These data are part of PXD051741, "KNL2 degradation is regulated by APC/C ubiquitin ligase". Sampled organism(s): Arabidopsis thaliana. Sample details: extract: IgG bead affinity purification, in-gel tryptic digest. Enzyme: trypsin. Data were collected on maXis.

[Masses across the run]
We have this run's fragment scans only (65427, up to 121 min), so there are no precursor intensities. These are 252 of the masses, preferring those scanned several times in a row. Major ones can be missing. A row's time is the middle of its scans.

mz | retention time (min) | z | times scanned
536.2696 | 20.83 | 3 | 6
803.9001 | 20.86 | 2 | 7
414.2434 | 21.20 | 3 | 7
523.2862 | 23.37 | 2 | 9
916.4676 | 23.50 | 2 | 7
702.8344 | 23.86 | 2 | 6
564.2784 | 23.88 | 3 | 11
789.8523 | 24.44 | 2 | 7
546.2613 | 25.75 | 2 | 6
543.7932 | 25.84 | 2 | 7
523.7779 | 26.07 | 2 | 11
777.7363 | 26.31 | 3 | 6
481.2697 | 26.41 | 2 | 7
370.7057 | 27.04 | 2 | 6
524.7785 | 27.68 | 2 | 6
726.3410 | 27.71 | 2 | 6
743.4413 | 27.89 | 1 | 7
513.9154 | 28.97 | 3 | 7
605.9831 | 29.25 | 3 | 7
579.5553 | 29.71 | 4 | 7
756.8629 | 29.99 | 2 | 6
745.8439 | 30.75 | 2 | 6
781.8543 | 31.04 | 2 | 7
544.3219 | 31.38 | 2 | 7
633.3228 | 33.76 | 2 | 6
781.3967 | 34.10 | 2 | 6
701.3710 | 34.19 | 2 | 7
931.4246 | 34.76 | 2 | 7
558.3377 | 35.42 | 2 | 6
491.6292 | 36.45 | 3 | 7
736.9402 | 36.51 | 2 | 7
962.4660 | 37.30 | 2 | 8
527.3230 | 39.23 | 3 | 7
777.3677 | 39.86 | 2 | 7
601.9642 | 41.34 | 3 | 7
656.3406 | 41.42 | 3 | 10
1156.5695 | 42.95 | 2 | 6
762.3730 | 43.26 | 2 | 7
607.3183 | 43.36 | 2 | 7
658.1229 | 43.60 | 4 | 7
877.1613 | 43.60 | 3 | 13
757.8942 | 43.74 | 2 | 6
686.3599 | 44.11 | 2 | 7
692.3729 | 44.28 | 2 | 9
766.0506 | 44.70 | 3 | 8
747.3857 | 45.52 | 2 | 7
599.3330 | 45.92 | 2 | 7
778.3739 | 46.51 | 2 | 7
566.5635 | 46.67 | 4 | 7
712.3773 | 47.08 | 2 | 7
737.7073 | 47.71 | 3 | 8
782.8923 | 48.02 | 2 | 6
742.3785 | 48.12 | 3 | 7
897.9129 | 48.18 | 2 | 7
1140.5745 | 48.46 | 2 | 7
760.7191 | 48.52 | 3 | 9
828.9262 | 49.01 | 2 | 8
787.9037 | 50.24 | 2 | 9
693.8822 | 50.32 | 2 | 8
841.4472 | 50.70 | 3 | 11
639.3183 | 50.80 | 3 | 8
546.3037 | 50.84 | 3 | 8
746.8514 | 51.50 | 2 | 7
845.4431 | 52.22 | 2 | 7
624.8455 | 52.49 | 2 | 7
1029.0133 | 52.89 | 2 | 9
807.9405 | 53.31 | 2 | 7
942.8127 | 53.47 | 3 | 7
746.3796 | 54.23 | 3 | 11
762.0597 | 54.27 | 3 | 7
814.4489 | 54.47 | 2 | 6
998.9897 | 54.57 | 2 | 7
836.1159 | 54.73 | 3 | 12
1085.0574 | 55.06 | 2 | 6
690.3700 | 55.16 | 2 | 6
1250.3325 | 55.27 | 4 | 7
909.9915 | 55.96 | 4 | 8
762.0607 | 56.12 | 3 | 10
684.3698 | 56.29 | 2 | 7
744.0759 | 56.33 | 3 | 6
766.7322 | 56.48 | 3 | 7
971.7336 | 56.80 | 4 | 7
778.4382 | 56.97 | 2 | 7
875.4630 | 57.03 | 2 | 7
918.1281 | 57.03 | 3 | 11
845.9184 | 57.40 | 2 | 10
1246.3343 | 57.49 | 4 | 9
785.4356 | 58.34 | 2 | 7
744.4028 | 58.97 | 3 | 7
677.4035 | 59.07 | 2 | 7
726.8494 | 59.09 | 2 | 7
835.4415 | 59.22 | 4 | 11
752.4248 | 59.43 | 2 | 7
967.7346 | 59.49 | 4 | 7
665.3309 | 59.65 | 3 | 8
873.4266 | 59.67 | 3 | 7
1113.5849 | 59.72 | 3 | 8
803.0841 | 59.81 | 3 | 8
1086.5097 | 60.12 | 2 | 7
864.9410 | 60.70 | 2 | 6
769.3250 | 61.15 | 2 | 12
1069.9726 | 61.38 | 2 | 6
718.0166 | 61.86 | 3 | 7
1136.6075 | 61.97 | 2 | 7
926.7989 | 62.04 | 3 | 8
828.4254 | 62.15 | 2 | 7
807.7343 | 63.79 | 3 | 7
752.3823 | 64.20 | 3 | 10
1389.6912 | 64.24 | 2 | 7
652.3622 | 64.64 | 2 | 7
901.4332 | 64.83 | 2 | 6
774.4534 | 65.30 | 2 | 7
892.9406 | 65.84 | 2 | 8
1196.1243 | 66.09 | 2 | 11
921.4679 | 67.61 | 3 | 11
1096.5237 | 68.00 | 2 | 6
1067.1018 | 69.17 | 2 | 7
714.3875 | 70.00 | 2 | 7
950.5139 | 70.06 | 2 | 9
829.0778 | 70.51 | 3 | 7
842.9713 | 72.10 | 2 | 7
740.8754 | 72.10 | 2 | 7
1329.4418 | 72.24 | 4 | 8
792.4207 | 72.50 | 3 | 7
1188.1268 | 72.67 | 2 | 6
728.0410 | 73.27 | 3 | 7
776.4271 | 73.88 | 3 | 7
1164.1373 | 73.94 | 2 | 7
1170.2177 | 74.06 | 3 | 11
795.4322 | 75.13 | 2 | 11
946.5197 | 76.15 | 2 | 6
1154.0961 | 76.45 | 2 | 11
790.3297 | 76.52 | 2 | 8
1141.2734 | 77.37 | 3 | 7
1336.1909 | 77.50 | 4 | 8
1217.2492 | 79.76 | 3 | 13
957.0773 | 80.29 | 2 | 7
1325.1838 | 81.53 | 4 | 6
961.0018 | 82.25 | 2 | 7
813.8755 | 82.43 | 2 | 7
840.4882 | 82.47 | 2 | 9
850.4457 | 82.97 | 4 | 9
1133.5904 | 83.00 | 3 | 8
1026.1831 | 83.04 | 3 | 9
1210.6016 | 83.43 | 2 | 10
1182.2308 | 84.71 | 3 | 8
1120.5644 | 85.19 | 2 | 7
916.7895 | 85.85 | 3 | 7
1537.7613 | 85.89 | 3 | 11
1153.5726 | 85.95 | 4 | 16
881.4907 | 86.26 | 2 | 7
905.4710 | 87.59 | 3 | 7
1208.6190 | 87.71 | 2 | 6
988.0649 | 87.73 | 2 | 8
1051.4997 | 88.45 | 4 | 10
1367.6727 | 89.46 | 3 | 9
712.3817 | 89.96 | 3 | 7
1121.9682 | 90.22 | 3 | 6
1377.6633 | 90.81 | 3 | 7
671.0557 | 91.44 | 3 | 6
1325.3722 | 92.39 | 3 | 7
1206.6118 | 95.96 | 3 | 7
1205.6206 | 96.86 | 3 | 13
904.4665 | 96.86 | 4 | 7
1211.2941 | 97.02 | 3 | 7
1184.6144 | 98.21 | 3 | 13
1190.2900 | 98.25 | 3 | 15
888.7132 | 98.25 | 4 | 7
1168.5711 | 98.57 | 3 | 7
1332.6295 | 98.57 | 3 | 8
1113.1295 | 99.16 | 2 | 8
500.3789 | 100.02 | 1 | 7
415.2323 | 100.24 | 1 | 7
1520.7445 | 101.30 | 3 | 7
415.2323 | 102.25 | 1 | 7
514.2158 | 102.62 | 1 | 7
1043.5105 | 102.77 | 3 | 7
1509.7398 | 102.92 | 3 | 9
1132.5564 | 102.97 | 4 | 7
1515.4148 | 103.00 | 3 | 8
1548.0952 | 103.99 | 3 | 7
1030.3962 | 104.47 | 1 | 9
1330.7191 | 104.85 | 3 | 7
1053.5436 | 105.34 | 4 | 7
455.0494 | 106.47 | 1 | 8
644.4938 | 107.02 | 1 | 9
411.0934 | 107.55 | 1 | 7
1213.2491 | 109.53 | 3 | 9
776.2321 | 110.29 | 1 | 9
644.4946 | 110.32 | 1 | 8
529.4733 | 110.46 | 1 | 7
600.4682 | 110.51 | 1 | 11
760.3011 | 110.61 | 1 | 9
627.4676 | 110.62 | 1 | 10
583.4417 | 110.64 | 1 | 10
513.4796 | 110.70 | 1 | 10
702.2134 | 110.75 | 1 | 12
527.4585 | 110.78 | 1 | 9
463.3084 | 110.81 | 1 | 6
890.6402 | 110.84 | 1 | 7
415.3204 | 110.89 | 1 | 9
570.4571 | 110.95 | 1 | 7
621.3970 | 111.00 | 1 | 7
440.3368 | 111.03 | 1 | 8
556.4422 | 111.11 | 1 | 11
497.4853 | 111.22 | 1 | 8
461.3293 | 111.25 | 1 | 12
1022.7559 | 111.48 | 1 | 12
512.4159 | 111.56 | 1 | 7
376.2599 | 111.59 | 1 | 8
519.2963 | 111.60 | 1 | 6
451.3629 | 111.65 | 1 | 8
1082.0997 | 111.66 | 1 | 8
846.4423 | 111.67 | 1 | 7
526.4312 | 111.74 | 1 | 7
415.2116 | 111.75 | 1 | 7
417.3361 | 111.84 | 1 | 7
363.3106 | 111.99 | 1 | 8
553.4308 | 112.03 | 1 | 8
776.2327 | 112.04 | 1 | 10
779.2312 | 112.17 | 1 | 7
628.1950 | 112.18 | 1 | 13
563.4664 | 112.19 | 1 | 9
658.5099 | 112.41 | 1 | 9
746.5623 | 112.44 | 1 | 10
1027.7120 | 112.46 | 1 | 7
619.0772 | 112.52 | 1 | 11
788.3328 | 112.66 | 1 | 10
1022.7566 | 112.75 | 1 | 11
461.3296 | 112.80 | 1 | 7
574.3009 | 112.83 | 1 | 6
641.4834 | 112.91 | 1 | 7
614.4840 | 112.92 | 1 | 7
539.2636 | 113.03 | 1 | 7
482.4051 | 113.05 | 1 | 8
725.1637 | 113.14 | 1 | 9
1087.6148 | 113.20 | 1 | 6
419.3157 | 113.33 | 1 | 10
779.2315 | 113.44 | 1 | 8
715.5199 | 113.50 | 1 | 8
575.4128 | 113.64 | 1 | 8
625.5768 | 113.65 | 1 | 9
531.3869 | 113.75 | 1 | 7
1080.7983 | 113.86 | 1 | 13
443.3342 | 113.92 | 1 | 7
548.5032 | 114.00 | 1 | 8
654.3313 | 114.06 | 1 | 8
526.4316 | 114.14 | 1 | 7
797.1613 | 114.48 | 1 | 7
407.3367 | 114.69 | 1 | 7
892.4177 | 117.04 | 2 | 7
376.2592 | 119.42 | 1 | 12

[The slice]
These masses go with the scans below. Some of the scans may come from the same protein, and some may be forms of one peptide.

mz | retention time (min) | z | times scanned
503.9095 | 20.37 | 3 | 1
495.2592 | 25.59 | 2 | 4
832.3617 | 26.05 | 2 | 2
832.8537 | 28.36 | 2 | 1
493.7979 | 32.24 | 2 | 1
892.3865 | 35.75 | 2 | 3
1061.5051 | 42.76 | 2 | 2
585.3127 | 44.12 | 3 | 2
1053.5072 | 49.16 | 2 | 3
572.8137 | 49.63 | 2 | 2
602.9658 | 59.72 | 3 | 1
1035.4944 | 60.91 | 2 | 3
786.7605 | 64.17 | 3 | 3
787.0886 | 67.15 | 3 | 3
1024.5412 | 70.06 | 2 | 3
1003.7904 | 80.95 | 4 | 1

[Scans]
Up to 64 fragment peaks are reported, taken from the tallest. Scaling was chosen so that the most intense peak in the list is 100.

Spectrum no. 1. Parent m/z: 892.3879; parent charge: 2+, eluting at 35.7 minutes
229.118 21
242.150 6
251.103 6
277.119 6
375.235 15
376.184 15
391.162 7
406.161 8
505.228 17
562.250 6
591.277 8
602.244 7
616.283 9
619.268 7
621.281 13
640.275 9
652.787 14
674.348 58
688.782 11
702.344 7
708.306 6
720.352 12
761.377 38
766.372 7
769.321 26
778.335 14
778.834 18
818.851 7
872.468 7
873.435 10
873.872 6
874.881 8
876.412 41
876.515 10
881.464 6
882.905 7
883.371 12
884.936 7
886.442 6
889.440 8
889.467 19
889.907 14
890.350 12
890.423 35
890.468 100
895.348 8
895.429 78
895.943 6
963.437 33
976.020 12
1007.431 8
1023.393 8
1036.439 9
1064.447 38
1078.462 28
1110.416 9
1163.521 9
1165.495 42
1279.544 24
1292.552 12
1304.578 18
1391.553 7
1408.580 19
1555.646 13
Ion assignments: 229.118 is b2, 277.119 is internal EF, 375.235 is y3, 376.184 is b3, 391.162 is internal FEN, 406.161 is internal EFE, 505.228 is b4, 591.277 is a5, 602.244 is b5-NH3, 619.268 is b5, 640.275 is y12(2+), 674.348 is y6, 761.377 is y7, 769.321 is y14-H2O(2+), 778.335 is y14(2+), 778.834 is y14(2+) M+1, 876.412 is y8, 883.371 is parent-H2O(2+), 890.350 is b8-H2O, 963.437 is y9, 1023.393 is b9, 1078.462 is y10, 1110.416 is b10, 1165.495 is y11, 1279.544 is y12, 1391.553 is y13-NH3, 1408.580 is y13, 1555.646 is y14
Candidate: VEFENSDSDSPSDSLR
Assignment confidence: high, 99%
Protein: Probable sucrose-phosphate synthase 2 (SPS2, Q9FY54)

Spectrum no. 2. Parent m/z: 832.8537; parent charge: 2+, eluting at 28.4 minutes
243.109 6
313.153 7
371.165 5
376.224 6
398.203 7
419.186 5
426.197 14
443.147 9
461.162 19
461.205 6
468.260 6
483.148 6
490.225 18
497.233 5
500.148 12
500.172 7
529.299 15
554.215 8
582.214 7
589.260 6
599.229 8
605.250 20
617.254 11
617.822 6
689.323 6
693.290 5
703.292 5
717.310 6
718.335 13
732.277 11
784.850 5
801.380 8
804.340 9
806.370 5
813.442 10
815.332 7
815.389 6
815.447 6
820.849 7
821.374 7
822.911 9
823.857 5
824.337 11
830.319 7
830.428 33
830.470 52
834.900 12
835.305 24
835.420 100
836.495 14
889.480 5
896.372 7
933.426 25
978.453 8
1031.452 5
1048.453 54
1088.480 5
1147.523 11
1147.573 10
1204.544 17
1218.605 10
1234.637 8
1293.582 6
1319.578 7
Ion assignments: 419.186 is y3, 443.147 is b5-H2O, 461.162 is b5, 490.225 is y4, 500.172 is b6-H2O, 589.260 is a7, 605.250 is y5, 617.254 is b7, 717.310 is y13(2+), 718.335 is y6, 732.277 is b8, 824.337 is parent-NH3(2+), 933.426 is y8, 1048.453 is y9, 1147.523 is y10, 1204.544 is y11, 1319.578 is y12
Candidate: SGSNN[Deamidated]GVDTNLDAEDR
Assignment confidence: high, 98%
Protein: Probable sucrose-phosphate synthase 2 (SPS2, Q9FY54)

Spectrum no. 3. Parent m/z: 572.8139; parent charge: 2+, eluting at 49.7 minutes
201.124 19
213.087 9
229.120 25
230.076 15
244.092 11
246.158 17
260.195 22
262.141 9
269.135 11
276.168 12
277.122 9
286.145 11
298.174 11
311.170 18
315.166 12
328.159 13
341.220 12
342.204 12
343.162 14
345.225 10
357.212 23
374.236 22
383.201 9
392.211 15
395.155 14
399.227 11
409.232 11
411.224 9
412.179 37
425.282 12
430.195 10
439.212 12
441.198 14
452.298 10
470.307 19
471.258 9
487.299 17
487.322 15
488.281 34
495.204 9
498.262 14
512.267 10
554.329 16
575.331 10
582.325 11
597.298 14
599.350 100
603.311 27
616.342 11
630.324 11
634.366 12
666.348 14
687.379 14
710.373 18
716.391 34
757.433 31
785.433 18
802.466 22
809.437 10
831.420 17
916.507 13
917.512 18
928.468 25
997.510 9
Ion assignments: 201.124 is a2, 229.120 is b2, 260.195 is y2, 315.166 is a3, 343.162 is b3, 357.212 is y3-NH3, 374.236 is y3, 487.322 is y4, 785.433 is y7-NH3, 802.466 is y7, 916.507 is y8
Candidate: DINDISLNLK
Assignment confidence: high, 99%
Protein: Probable sucrose-phosphate synthase 2 (SPS2, Q9FY54)

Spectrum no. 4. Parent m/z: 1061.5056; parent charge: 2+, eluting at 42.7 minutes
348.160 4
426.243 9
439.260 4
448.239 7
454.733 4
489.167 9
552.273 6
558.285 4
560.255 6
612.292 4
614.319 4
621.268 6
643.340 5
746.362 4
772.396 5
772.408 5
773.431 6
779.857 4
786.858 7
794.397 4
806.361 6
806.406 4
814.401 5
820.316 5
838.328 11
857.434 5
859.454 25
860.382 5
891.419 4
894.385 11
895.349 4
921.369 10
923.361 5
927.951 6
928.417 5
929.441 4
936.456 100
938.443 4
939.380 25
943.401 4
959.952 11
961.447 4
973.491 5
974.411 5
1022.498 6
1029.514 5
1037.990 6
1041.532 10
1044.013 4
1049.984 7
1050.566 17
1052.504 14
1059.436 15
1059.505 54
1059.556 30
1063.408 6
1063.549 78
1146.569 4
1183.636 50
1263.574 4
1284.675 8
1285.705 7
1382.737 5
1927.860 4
Ion assignments: 348.160 is b3, 448.239 is y4, 489.167 is internal PM[Oxidation]ED, 772.408 is y7, 814.401 is y15(2+), 820.316 is b7-H2O, 838.328 is b7, 859.454 is y8, 921.369 is b8-H2O, 927.951 is y17-NH3(2+), 936.456 is y17(2+), 939.380 is b8, 973.491 is y9, 1052.504 is parent-H2O(2+), 1183.636 is y11, 1263.574 is b11, 1284.675 is y12
Candidate: SYPM[Oxidation]EDVTPLNSPNITEAK
Assignment confidence: high, 99%
Protein: Probable sucrose-phosphate synthase 2 (SPS2, Q9FY54)

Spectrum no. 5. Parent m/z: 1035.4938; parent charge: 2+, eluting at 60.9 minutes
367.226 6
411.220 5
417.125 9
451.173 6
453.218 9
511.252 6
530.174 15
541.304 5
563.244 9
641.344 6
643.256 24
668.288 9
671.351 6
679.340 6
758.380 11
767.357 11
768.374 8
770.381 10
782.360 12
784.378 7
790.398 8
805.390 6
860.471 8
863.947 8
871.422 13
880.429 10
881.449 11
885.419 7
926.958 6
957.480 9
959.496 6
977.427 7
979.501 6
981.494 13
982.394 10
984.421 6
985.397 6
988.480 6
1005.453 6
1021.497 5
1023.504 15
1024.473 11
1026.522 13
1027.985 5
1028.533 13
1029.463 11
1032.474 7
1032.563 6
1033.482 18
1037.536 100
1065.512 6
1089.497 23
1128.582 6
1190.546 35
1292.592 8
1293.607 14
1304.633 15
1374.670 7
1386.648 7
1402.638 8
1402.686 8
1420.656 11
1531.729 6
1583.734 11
Ion assignments: 641.344 is y5, 668.288 is b5, 767.357 is b6, 770.381 is y6, 871.422 is y15-H2O(2+), 880.429 is b7, 885.419 is y7, 981.494 is b8, 1032.474 is y8, 1089.497 is y9, 1190.546 is y10, 1402.686 is y12, 1531.729 is y13
Candidate: YFVEEVITGFDETDLHR
Assignment confidence: high, 99%
Protein: Probable sucrose-phosphate synthase 2 (SPS2, Q9FY54)

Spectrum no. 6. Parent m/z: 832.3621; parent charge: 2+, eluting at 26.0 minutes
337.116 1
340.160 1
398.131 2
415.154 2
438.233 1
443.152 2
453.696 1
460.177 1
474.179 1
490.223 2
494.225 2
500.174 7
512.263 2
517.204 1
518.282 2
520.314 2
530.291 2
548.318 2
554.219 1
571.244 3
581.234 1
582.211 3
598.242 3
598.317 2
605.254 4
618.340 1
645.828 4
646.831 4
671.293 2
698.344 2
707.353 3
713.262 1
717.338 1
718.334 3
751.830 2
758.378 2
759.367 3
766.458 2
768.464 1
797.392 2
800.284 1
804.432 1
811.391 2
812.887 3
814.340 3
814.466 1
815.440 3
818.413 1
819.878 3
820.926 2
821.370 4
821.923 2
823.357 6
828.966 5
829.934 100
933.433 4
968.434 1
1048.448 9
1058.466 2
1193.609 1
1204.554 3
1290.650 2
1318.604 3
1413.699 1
Against scan 2, this peptide measures about 0.98 Da lighter. Shared peaks include scan 2's y4, y5, y6, y8, y9 and y11. Shifted by that mass: scan 2's b5 to 460.177, y12 to 1318.604.
Ion assignments: 443.152 is b5-NH3, 460.177 is b5, 490.223 is y4, 500.174 is b6-NH3, 517.204 is b6, 605.254 is y5, 718.334 is y6, 751.830 is y14-NH3(2+), 814.340 is b9-H2O, 823.357 is parent-H2O(2+), 933.433 is y8, 1048.448 is y9, 1204.554 is y11, 1318.604 is y12
Candidate: SGSNNGVDTNLDAEDR
Assignment confidence: high, 99%
Protein: Probable sucrose-phosphate synthase 2 (SPS2, Q9FY54)

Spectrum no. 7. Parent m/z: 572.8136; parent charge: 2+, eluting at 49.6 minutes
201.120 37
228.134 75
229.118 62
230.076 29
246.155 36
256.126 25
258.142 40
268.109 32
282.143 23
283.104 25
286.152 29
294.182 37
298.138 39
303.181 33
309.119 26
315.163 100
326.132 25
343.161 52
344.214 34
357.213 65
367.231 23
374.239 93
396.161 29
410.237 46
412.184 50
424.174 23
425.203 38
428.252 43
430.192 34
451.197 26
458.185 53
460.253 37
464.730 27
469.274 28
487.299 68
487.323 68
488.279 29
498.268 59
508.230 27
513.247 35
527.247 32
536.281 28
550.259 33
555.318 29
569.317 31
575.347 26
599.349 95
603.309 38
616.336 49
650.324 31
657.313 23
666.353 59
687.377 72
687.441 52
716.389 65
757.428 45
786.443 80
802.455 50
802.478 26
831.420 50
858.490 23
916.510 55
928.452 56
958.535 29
Same precursor as scan 3 and at about the same time. Shared peaks include that scan's b2, b3, y3, y4 and y8.
Ion assignments: 201.120 is a2, 229.118 is b2, 315.163 is a3, 326.132 is b3-NH3, 343.161 is b3, 357.213 is y3-NH3, 374.239 is y3, 428.252 is internal ISLN, 430.192 is a4, 458.185 is b4, 487.323 is y4, 687.441 is y6, 916.510 is y8
Candidate: DINDISLNLK
Assignment confidence: high, 99%
Protein: Probable sucrose-phosphate synthase 2 (SPS2, Q9FY54)

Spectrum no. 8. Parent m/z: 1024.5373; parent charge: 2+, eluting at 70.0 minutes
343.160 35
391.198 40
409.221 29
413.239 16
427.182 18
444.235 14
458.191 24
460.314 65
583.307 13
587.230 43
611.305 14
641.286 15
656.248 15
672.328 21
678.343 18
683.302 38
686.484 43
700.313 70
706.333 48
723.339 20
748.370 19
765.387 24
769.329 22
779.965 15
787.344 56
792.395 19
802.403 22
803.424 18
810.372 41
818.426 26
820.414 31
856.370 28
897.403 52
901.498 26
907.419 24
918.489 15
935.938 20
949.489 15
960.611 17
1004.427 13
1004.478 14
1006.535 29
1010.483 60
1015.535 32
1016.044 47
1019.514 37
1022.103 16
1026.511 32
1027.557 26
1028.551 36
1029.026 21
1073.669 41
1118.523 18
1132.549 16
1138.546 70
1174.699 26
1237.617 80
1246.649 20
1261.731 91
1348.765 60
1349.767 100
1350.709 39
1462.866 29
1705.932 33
Ion assignments: 343.160 is b3, 458.191 is b4, 460.314 is y4, 587.230 is b5, 686.484 is y6, 700.313 is b6, 769.329 is b7-H2O, 787.344 is b7, 856.370 is b8-H2O, 901.498 is y17-NH3(2+), 1015.535 is parent-H2O(2+), 1016.044 is parent-NH3(2+), 1073.669 is y10, 1174.699 is y11, 1261.731 is y12, 1348.765 is y13, 1705.932 is y16
Candidate: NDIDELSSTNSSVLLSILK
Assignment confidence: high, 99%
Protein: Probable sucrose-phosphate synthase 2 (SPS2, Q9FY54)

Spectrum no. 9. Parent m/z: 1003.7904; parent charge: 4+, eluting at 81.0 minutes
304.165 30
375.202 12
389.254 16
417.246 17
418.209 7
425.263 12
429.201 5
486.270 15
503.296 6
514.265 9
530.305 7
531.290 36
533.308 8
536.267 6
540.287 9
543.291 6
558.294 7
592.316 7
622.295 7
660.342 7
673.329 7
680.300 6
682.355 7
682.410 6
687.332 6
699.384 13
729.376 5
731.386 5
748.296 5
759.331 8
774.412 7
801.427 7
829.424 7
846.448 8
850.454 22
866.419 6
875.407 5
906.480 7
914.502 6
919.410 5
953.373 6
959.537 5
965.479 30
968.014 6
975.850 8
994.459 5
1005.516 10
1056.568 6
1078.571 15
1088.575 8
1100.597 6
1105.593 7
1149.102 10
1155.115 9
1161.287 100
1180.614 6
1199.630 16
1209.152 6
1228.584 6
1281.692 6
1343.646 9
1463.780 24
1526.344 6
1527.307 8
Ion assignments: 304.165 is b3, 375.202 is internal FIN, 389.254 is a4, 417.246 is b4, 425.263 is y3, 503.296 is a5, 514.265 is b5-NH3, 531.290 is b5, 540.287 is y4, 558.294 is internal PAFIE, 682.355 is b7-NH3, 699.384 is b7, 774.412 is y15(2+), 829.424 is b8-NH3, 846.448 is b8, 850.454 is y8, 959.537 is b9, 965.479 is y9, 1078.571 is y10, 1088.575 is b10, 1161.287 is y34(3+), 1281.692 is b25(2+), 1527.307 is y30(2+)
Candidate: GVFINPAFIEPFGLTLIEAGAHGLPTVATIN[Deamidated]GGPVDIHR
Assignment confidence: fairly high, 90%
Protein: Probable sucrose-phosphate synthase 2 (SPS2, Q9FY54)

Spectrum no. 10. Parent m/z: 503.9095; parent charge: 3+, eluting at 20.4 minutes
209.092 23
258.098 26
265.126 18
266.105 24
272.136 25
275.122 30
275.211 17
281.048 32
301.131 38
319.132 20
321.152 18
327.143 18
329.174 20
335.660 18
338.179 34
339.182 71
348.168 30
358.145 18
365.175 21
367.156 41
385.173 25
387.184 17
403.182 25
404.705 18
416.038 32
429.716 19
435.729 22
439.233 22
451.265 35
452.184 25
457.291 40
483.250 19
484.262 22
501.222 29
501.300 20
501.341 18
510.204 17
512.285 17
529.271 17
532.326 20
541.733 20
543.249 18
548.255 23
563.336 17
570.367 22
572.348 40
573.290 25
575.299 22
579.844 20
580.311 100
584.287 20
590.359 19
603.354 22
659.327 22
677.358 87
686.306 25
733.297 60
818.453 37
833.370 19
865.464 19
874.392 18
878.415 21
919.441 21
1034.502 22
Ion assignments: 275.122 is b2, 301.131 is b5-NH3(2+), 321.152 is y2-NH3, 338.179 is y2, 339.182 is y5(2+), 358.145 is b6-H2O(2+), 367.156 is b6(2+), 385.173 is b3-H2O, 403.182 is b3, 451.265 is y3, 580.311 is y4, 677.358 is y5, 733.297 is b6
Candidate: HHQQSDVPEIYR via the M+1 peak
Assignment confidence: fairly high, 90%
Protein: Probable sucrose-phosphate synthase 2 (SPS2, Q9FY54)

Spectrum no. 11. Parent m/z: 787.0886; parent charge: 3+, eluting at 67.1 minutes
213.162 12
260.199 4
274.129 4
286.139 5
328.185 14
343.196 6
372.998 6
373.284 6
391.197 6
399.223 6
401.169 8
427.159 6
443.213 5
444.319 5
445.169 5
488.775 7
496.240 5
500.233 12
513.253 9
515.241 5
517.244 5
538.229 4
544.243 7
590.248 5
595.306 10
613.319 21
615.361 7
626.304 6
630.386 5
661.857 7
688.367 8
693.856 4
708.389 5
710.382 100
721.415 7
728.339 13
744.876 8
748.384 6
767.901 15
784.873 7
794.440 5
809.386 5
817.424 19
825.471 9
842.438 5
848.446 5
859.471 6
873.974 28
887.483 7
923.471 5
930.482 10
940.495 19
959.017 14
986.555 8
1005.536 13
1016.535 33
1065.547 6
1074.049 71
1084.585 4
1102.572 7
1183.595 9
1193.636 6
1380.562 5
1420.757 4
Ion assignments: 213.162 is b2, 260.199 is y2, 286.139 is internal N[Deamidated]GL, 328.185 is b3, 373.284 is y3, 399.223 is internal N[Deamidated]GLL, 401.169 is internal LDN[Deamidated]G, 443.213 is b4, 444.319 is y4, 500.233 is b5, 595.306 is b6-H2O, 613.319 is b6, 630.386 is y6, 661.857 is y12(2+), 708.389 is b7-H2O, 710.382 is y13(2+), 767.901 is y14(2+), 817.424 is y15(2+), 825.471 is b8, 873.974 is y16(2+), 923.471 is b9-NH3, 940.495 is b9, 959.017 is y18(2+), 1016.535 is y19(2+), 1065.547 is y20-NH3(2+), 1074.049 is y20(2+)
Candidate: VLDN[Deamidated]GLLVDPHDQQAIADALLK
Assignment confidence: high, 99%
Protein: Probable sucrose-phosphate synthase 2 (SPS2, Q9FY54)

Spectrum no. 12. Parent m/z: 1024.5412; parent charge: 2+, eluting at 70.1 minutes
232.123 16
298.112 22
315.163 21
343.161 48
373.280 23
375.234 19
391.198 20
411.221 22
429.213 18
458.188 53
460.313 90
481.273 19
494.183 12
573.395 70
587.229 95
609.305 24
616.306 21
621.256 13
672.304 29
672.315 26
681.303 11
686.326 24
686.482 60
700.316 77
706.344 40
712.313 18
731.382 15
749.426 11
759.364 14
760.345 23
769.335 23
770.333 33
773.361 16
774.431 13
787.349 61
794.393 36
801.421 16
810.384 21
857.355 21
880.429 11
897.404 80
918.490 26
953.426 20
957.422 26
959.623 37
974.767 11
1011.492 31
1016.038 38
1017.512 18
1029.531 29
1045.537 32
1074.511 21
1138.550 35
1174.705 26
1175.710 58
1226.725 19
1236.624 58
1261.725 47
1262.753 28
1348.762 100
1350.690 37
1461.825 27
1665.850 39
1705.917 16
The same precursor as scan 8 and at about the same time. Recurring here: scan 8's b6, b7, y4, y6, y11, y12, y13 and y16.
Ion assignments: 315.163 is a3, 343.161 is b3, 373.280 is y3, 458.188 is b4, 460.313 is y4, 573.395 is y5, 587.229 is b5, 672.315 is a6, 686.482 is y6, 700.316 is b6, 769.335 is b7-H2O, 787.349 is b7, 857.355 is b8-NH3, 957.422 is b9-H2O, 959.623 is y9, 1016.038 is parent-NH3(2+), 1174.705 is y11, 1261.725 is y12, 1348.762 is y13, 1461.825 is y14, 1705.917 is y16
Candidate: NDIDELSSTNSSVLLSILK
Assignment confidence: high, 99%
Protein: Probable sucrose-phosphate synthase 2 (SPS2, Q9FY54)

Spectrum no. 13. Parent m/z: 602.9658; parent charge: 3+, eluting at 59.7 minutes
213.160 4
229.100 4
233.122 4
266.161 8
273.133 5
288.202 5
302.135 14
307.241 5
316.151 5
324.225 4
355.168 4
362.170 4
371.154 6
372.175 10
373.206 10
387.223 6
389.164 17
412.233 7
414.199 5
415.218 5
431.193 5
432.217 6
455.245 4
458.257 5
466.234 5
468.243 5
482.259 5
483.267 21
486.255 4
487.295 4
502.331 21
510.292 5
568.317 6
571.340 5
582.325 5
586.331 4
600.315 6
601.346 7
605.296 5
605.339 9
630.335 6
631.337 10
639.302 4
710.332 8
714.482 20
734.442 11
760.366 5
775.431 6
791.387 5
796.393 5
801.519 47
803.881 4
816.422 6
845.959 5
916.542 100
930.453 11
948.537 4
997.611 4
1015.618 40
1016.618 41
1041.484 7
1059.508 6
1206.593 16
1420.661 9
Ion assignments: 266.161 is y2-H2O, 387.223 is b4, 412.233 is y3, 466.234 is y4-NH3, 483.267 is y4, 630.335 is y5, 760.366 is y12(2+), 803.881 is y13(2+), 816.422 is y6, 930.453 is y7, 1041.484 is y8-H2O, 1059.508 is y8, 1206.593 is y9, 1420.661 is y11
Candidate: ISSVDVFENWFAQHK
Assignment confidence: high, 99%
Protein: Probable sucrose-phosphate synthase 2 (SPS2, Q9FY54)

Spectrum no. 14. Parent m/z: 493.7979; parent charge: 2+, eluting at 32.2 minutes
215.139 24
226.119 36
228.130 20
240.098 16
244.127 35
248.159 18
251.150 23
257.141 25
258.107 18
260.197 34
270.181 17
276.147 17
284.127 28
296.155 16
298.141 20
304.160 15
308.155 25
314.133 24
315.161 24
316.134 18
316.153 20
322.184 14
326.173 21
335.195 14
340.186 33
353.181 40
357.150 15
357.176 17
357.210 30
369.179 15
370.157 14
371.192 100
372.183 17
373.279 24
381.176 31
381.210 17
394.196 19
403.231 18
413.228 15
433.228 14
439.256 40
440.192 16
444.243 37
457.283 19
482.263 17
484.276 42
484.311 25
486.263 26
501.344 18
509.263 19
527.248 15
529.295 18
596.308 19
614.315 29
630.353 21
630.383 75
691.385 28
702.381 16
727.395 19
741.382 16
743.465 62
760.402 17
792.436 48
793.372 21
Ion assignments: 226.119 is b2-H2O, 244.127 is b2, 260.197 is y2, 340.186 is b3-NH3, 353.181 is internal LEQ-H2O, 357.210 is b3, 371.192 is internal LEQ, 373.279 is y3, 484.276 is internal LEQL, 484.311 is y4-NH3, 486.263 is b4, 501.344 is y4, 596.308 is b5-H2O, 614.315 is b5, 630.383 is y5, 727.395 is b6, 743.465 is y6
Candidate: DKLEQLLK
Assignment confidence: high, 99%
Protein: Probable sucrose-phosphate synthase 2 (SPS2, Q9FY54)

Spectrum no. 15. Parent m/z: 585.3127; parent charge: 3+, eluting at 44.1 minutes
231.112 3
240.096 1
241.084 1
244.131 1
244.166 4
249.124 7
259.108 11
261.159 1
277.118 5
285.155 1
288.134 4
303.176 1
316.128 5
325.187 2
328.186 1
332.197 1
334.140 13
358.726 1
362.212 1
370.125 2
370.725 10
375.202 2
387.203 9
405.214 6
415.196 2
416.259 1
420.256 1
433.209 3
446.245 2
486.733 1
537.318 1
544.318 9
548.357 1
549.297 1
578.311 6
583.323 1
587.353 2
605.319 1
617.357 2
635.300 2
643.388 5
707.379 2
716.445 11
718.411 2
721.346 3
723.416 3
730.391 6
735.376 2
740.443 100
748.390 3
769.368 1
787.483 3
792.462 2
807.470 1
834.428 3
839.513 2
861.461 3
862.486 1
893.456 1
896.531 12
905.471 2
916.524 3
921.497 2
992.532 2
Ion assignments: 244.166 is y2, 375.202 is y3, 446.245 is y4, 605.319 is b10(2+), 730.391 is y7, 748.390 is b6, 861.461 is b7, 893.456 is y8
Candidate: LIDKYDLYGQVAMPK
Assignment confidence: fairly high, 90%
Protein: Probable sucrose-phosphate synthase 2 (SPS2, Q9FY54)

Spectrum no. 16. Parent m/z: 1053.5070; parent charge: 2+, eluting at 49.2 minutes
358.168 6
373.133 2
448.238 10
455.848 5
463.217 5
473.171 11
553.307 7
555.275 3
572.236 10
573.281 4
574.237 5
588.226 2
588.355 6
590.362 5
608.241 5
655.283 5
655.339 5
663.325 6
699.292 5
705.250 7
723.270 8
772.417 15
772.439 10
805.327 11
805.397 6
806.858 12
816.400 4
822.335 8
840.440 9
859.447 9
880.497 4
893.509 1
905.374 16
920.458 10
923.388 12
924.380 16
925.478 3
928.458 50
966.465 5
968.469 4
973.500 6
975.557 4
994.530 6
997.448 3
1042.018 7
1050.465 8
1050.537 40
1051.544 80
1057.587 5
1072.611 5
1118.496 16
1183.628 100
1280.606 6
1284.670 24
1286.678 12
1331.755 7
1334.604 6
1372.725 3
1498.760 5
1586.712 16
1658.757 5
Relative to scan 4, this peptide measures about 16.00 Da lighter. Shared peaks include that scan's y4, y7, y8, y9, y11 and y12. Shifted by that mass, divided by the ion's charge: scan 4's b7 to 822.335, b8 to 923.388, y17(2+) to 928.458.
Ion assignments: 448.238 is y4, 473.171 is internal PMED, 555.275 is internal PNITE, 572.236 is internal PMEDV, 608.241 is b5, 705.250 is b6-H2O, 723.270 is b6, 772.417 is y7, 805.397 is y15-H2O(2+), 822.335 is b7, 859.447 is y8, 905.374 is b8-H2O, 923.388 is b8, 928.458 is y17(2+), 973.500 is y9, 1183.628 is y11, 1284.670 is y12, 1334.604 is b12, 1498.760 is y14, 1658.757 is b15
Candidate: SYPMEDVTPLNSPNITEAK
Assignment confidence: high, 99%
Protein: Probable sucrose-phosphate synthase 2 (SPS2, Q9FY54)

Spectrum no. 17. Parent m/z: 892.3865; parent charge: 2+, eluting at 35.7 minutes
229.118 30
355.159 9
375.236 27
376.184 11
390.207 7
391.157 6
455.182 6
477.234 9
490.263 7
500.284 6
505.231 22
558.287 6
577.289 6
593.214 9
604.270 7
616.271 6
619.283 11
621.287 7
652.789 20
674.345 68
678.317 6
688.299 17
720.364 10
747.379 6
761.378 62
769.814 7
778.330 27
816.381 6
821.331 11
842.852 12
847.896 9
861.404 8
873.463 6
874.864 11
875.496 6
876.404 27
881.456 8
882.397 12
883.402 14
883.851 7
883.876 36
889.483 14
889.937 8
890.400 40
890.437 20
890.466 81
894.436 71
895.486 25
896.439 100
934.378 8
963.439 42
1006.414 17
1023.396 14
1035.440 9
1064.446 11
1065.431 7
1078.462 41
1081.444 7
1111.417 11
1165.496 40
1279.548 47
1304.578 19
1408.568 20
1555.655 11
Same precursor as scan 1 and at about the same time. Recurring here: scan 1's y8, y9, y10, y11, y12, y13, y14 and y14(2+).
Ion assignments: 229.118 is b2, 375.236 is y3, 376.184 is b3, 477.234 is a4, 490.263 is y4, 505.231 is b4, 577.289 is y5, 619.283 is b5, 674.345 is y6, 688.299 is b6-H2O, 761.378 is y7, 769.814 is y14-NH3(2+), 778.330 is y14(2+), 821.331 is b7, 842.852 is y15(2+), 876.404 is y8, 883.876 is parent-NH3(2+), 963.439 is y9, 1023.396 is b9, 1078.462 is y10, 1165.496 is y11, 1279.548 is y12, 1408.568 is y13, 1555.655 is y14
Candidate: VEFENSDSDSPSDSLR
Assignment confidence: high, 99%
Protein: Probable sucrose-phosphate synthase 2 (SPS2, Q9FY54)

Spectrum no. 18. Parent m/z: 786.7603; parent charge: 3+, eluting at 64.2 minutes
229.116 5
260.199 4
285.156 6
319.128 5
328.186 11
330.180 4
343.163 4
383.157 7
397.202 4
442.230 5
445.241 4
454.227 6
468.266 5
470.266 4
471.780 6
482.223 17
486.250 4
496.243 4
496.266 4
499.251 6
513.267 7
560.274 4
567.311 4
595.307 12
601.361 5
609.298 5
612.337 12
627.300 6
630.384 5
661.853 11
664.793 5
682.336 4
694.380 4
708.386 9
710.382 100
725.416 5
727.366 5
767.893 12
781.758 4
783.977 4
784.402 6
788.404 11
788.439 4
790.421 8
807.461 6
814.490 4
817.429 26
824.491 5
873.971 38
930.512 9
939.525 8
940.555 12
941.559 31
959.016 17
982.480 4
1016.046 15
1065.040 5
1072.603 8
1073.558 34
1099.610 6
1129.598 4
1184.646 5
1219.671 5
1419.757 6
Relative to scan 11, the neutral mass is about 0.98 Da lighter. Shared peaks include scan 11's y2, y6, y12(2+), y13(2+), y14(2+), y15(2+), y16(2+) and y18(2+). Shifted by that mass: scan 11's b4 to 442.230, b5 to 499.251, b6 to 612.337, b8 to 824.491, b9 to 939.525.
Ion assignments: 229.116 is internal LD, 260.199 is y2, 285.156 is internal NGL, 328.186 is b3, 343.163 is internal LDN, 442.230 is b4, 471.780 is y9(2+), 482.223 is b5-NH3, 499.251 is b5, 595.307 is b6-NH3, 612.337 is b6, 630.384 is y6, 661.853 is y12(2+), 708.386 is b7-NH3, 710.382 is y13(2+), 725.416 is b7, 767.893 is y14(2+), 807.461 is b8-NH3, 814.490 is y8, 817.429 is y15(2+), 824.491 is b8, 873.971 is y16(2+), 930.512 is y17(2+), 939.525 is b9, 959.016 is y18(2+), 1016.046 is y19(2+), 1065.040 is y20-NH3(2+), 1073.558 is y20(2+), 1419.757 is y13
Candidate: VLDNGLLVDPHDQQAIADALLK
Assignment confidence: high, 99%
Protein: Probable sucrose-phosphate synthase 2 (SPS2, Q9FY54)

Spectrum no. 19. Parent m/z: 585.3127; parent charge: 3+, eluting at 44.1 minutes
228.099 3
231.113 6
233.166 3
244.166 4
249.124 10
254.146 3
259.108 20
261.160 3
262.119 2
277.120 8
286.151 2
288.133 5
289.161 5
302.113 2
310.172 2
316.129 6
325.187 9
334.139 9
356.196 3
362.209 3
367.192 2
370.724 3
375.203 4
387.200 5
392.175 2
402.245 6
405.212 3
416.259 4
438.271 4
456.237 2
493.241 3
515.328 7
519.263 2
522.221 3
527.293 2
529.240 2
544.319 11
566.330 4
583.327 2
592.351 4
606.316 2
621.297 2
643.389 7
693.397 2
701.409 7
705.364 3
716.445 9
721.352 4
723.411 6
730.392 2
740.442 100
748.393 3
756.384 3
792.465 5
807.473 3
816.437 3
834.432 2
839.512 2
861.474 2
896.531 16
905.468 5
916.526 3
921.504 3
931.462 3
The same precursor as scan 15 and at about the same time. The peaks in common include that scan's b6, b7, y2, y3 and y7.
Ion assignments: 244.166 is y2, 375.203 is y3, 730.392 is y7, 748.393 is b6, 861.474 is b7
Candidate: LIDKYDLYGQVAMPK
Assignment confidence: fairly high, 90%
Protein: Probable sucrose-phosphate synthase 2 (SPS2, Q9FY54)

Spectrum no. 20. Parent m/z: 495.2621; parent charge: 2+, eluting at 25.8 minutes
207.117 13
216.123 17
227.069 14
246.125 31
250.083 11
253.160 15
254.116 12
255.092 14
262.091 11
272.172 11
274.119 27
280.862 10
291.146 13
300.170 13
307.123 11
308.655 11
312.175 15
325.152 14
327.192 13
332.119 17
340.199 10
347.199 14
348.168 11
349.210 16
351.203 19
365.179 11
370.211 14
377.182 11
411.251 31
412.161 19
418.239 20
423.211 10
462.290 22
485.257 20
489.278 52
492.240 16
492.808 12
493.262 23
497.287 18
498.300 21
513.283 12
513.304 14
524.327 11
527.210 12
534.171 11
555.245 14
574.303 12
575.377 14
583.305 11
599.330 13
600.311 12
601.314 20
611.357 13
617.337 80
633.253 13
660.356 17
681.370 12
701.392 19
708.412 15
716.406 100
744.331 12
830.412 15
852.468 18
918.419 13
Ion assignments: 246.125 is a2, 274.119 is b2, 300.170 is y6-H2O(2+), 370.211 is internal VQAA, 418.239 is y4, 489.278 is y5, 599.330 is y6-H2O, 600.311 is y6-NH3, 617.337 is y6, 716.406 is y7
Candidate: SWVQAAATR
Assignment confidence: high, 99%
Protein: Probable sucrose-phosphate synthase 2 (SPS2, Q9FY54)

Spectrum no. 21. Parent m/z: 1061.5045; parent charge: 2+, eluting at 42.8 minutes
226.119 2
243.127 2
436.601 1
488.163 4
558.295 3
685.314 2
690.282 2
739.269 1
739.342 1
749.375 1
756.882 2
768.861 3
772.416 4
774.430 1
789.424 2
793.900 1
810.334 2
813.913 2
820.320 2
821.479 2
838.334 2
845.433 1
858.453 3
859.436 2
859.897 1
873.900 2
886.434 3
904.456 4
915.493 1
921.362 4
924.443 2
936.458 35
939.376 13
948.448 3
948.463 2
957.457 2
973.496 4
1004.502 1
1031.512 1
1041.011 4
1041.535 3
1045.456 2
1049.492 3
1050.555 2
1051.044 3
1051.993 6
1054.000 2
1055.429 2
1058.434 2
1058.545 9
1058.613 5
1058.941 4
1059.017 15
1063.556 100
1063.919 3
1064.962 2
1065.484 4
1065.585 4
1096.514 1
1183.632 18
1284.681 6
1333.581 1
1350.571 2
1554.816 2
The same precursor as scan 4 and at about the same time. Shared peaks include scan 4's b7, b8, y7, y8, y9, y11, y12 and y17(2+).
Ion assignments: 739.269 is b6, 772.416 is y7, 810.334 is a7, 820.320 is b7-H2O, 838.334 is b7, 859.436 is y8, 904.456 is y17-CH4SO(2+), 921.362 is b8-H2O, 936.458 is y17(2+), 939.376 is b8, 973.496 is y9, 1183.632 is y11, 1284.681 is y12, 1333.581 is b12-NH3, 1350.571 is b12
Candidate: SYPM[Oxidation]EDVTPLNSPNITEAK
Assignment confidence: fairly high, 90%
Protein: Probable sucrose-phosphate synthase 2 (SPS2, Q9FY54)

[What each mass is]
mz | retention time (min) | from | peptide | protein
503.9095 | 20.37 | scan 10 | HHQQSDVPEIYR via the M+1 peak | SPS2
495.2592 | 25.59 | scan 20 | SWVQAAATR | SPS2
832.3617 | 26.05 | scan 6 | SGSNNGVDTNLDAEDR | SPS2
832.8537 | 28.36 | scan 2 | SGSNN[Deamidated]GVDTNLDAEDR | SPS2
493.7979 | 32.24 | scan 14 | DKLEQLLK | SPS2
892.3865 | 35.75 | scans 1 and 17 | VEFENSDSDSPSDSLR | SPS2
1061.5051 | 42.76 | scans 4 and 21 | SYPM[Oxidation]EDVTPLNSPNITEAK | SPS2
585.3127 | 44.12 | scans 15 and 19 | LIDKYDLYGQVAMPK | SPS2
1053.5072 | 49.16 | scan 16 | SYPMEDVTPLNSPNITEAK | SPS2
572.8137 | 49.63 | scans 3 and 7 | DINDISLNLK | SPS2
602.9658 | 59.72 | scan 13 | ISSVDVFENWFAQHK | SPS2
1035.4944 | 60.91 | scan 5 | YFVEEVITGFDETDLHR | SPS2
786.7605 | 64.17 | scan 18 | VLDNGLLVDPHDQQAIADALLK | SPS2
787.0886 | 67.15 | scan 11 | VLDN[Deamidated]GLLVDPHDQQAIADALLK | SPS2
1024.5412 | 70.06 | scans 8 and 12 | NDIDELSSTNSSVLLSILK | SPS2
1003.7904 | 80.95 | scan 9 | GVFINPAFIEPFGLTLIEAGAHGLPTVATIN[Deamidated]GGPVDIHR | SPS2

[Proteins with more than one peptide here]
- Scans 1, 2, 3, 4, 5, 6, 7, 8, 9, 10, 11, 12, 13, 14, 15, 16, 17, 18, 19, 20 and 21: 13 peptides of Probable sucrose-phosphate synthase 2 (SPS2, Q9FY54). These scans cover residues 49-74, 157-171, 350-357, 520-565, 572-632, 680-705, 713-728 and 1008-1026 of its 1047 residues.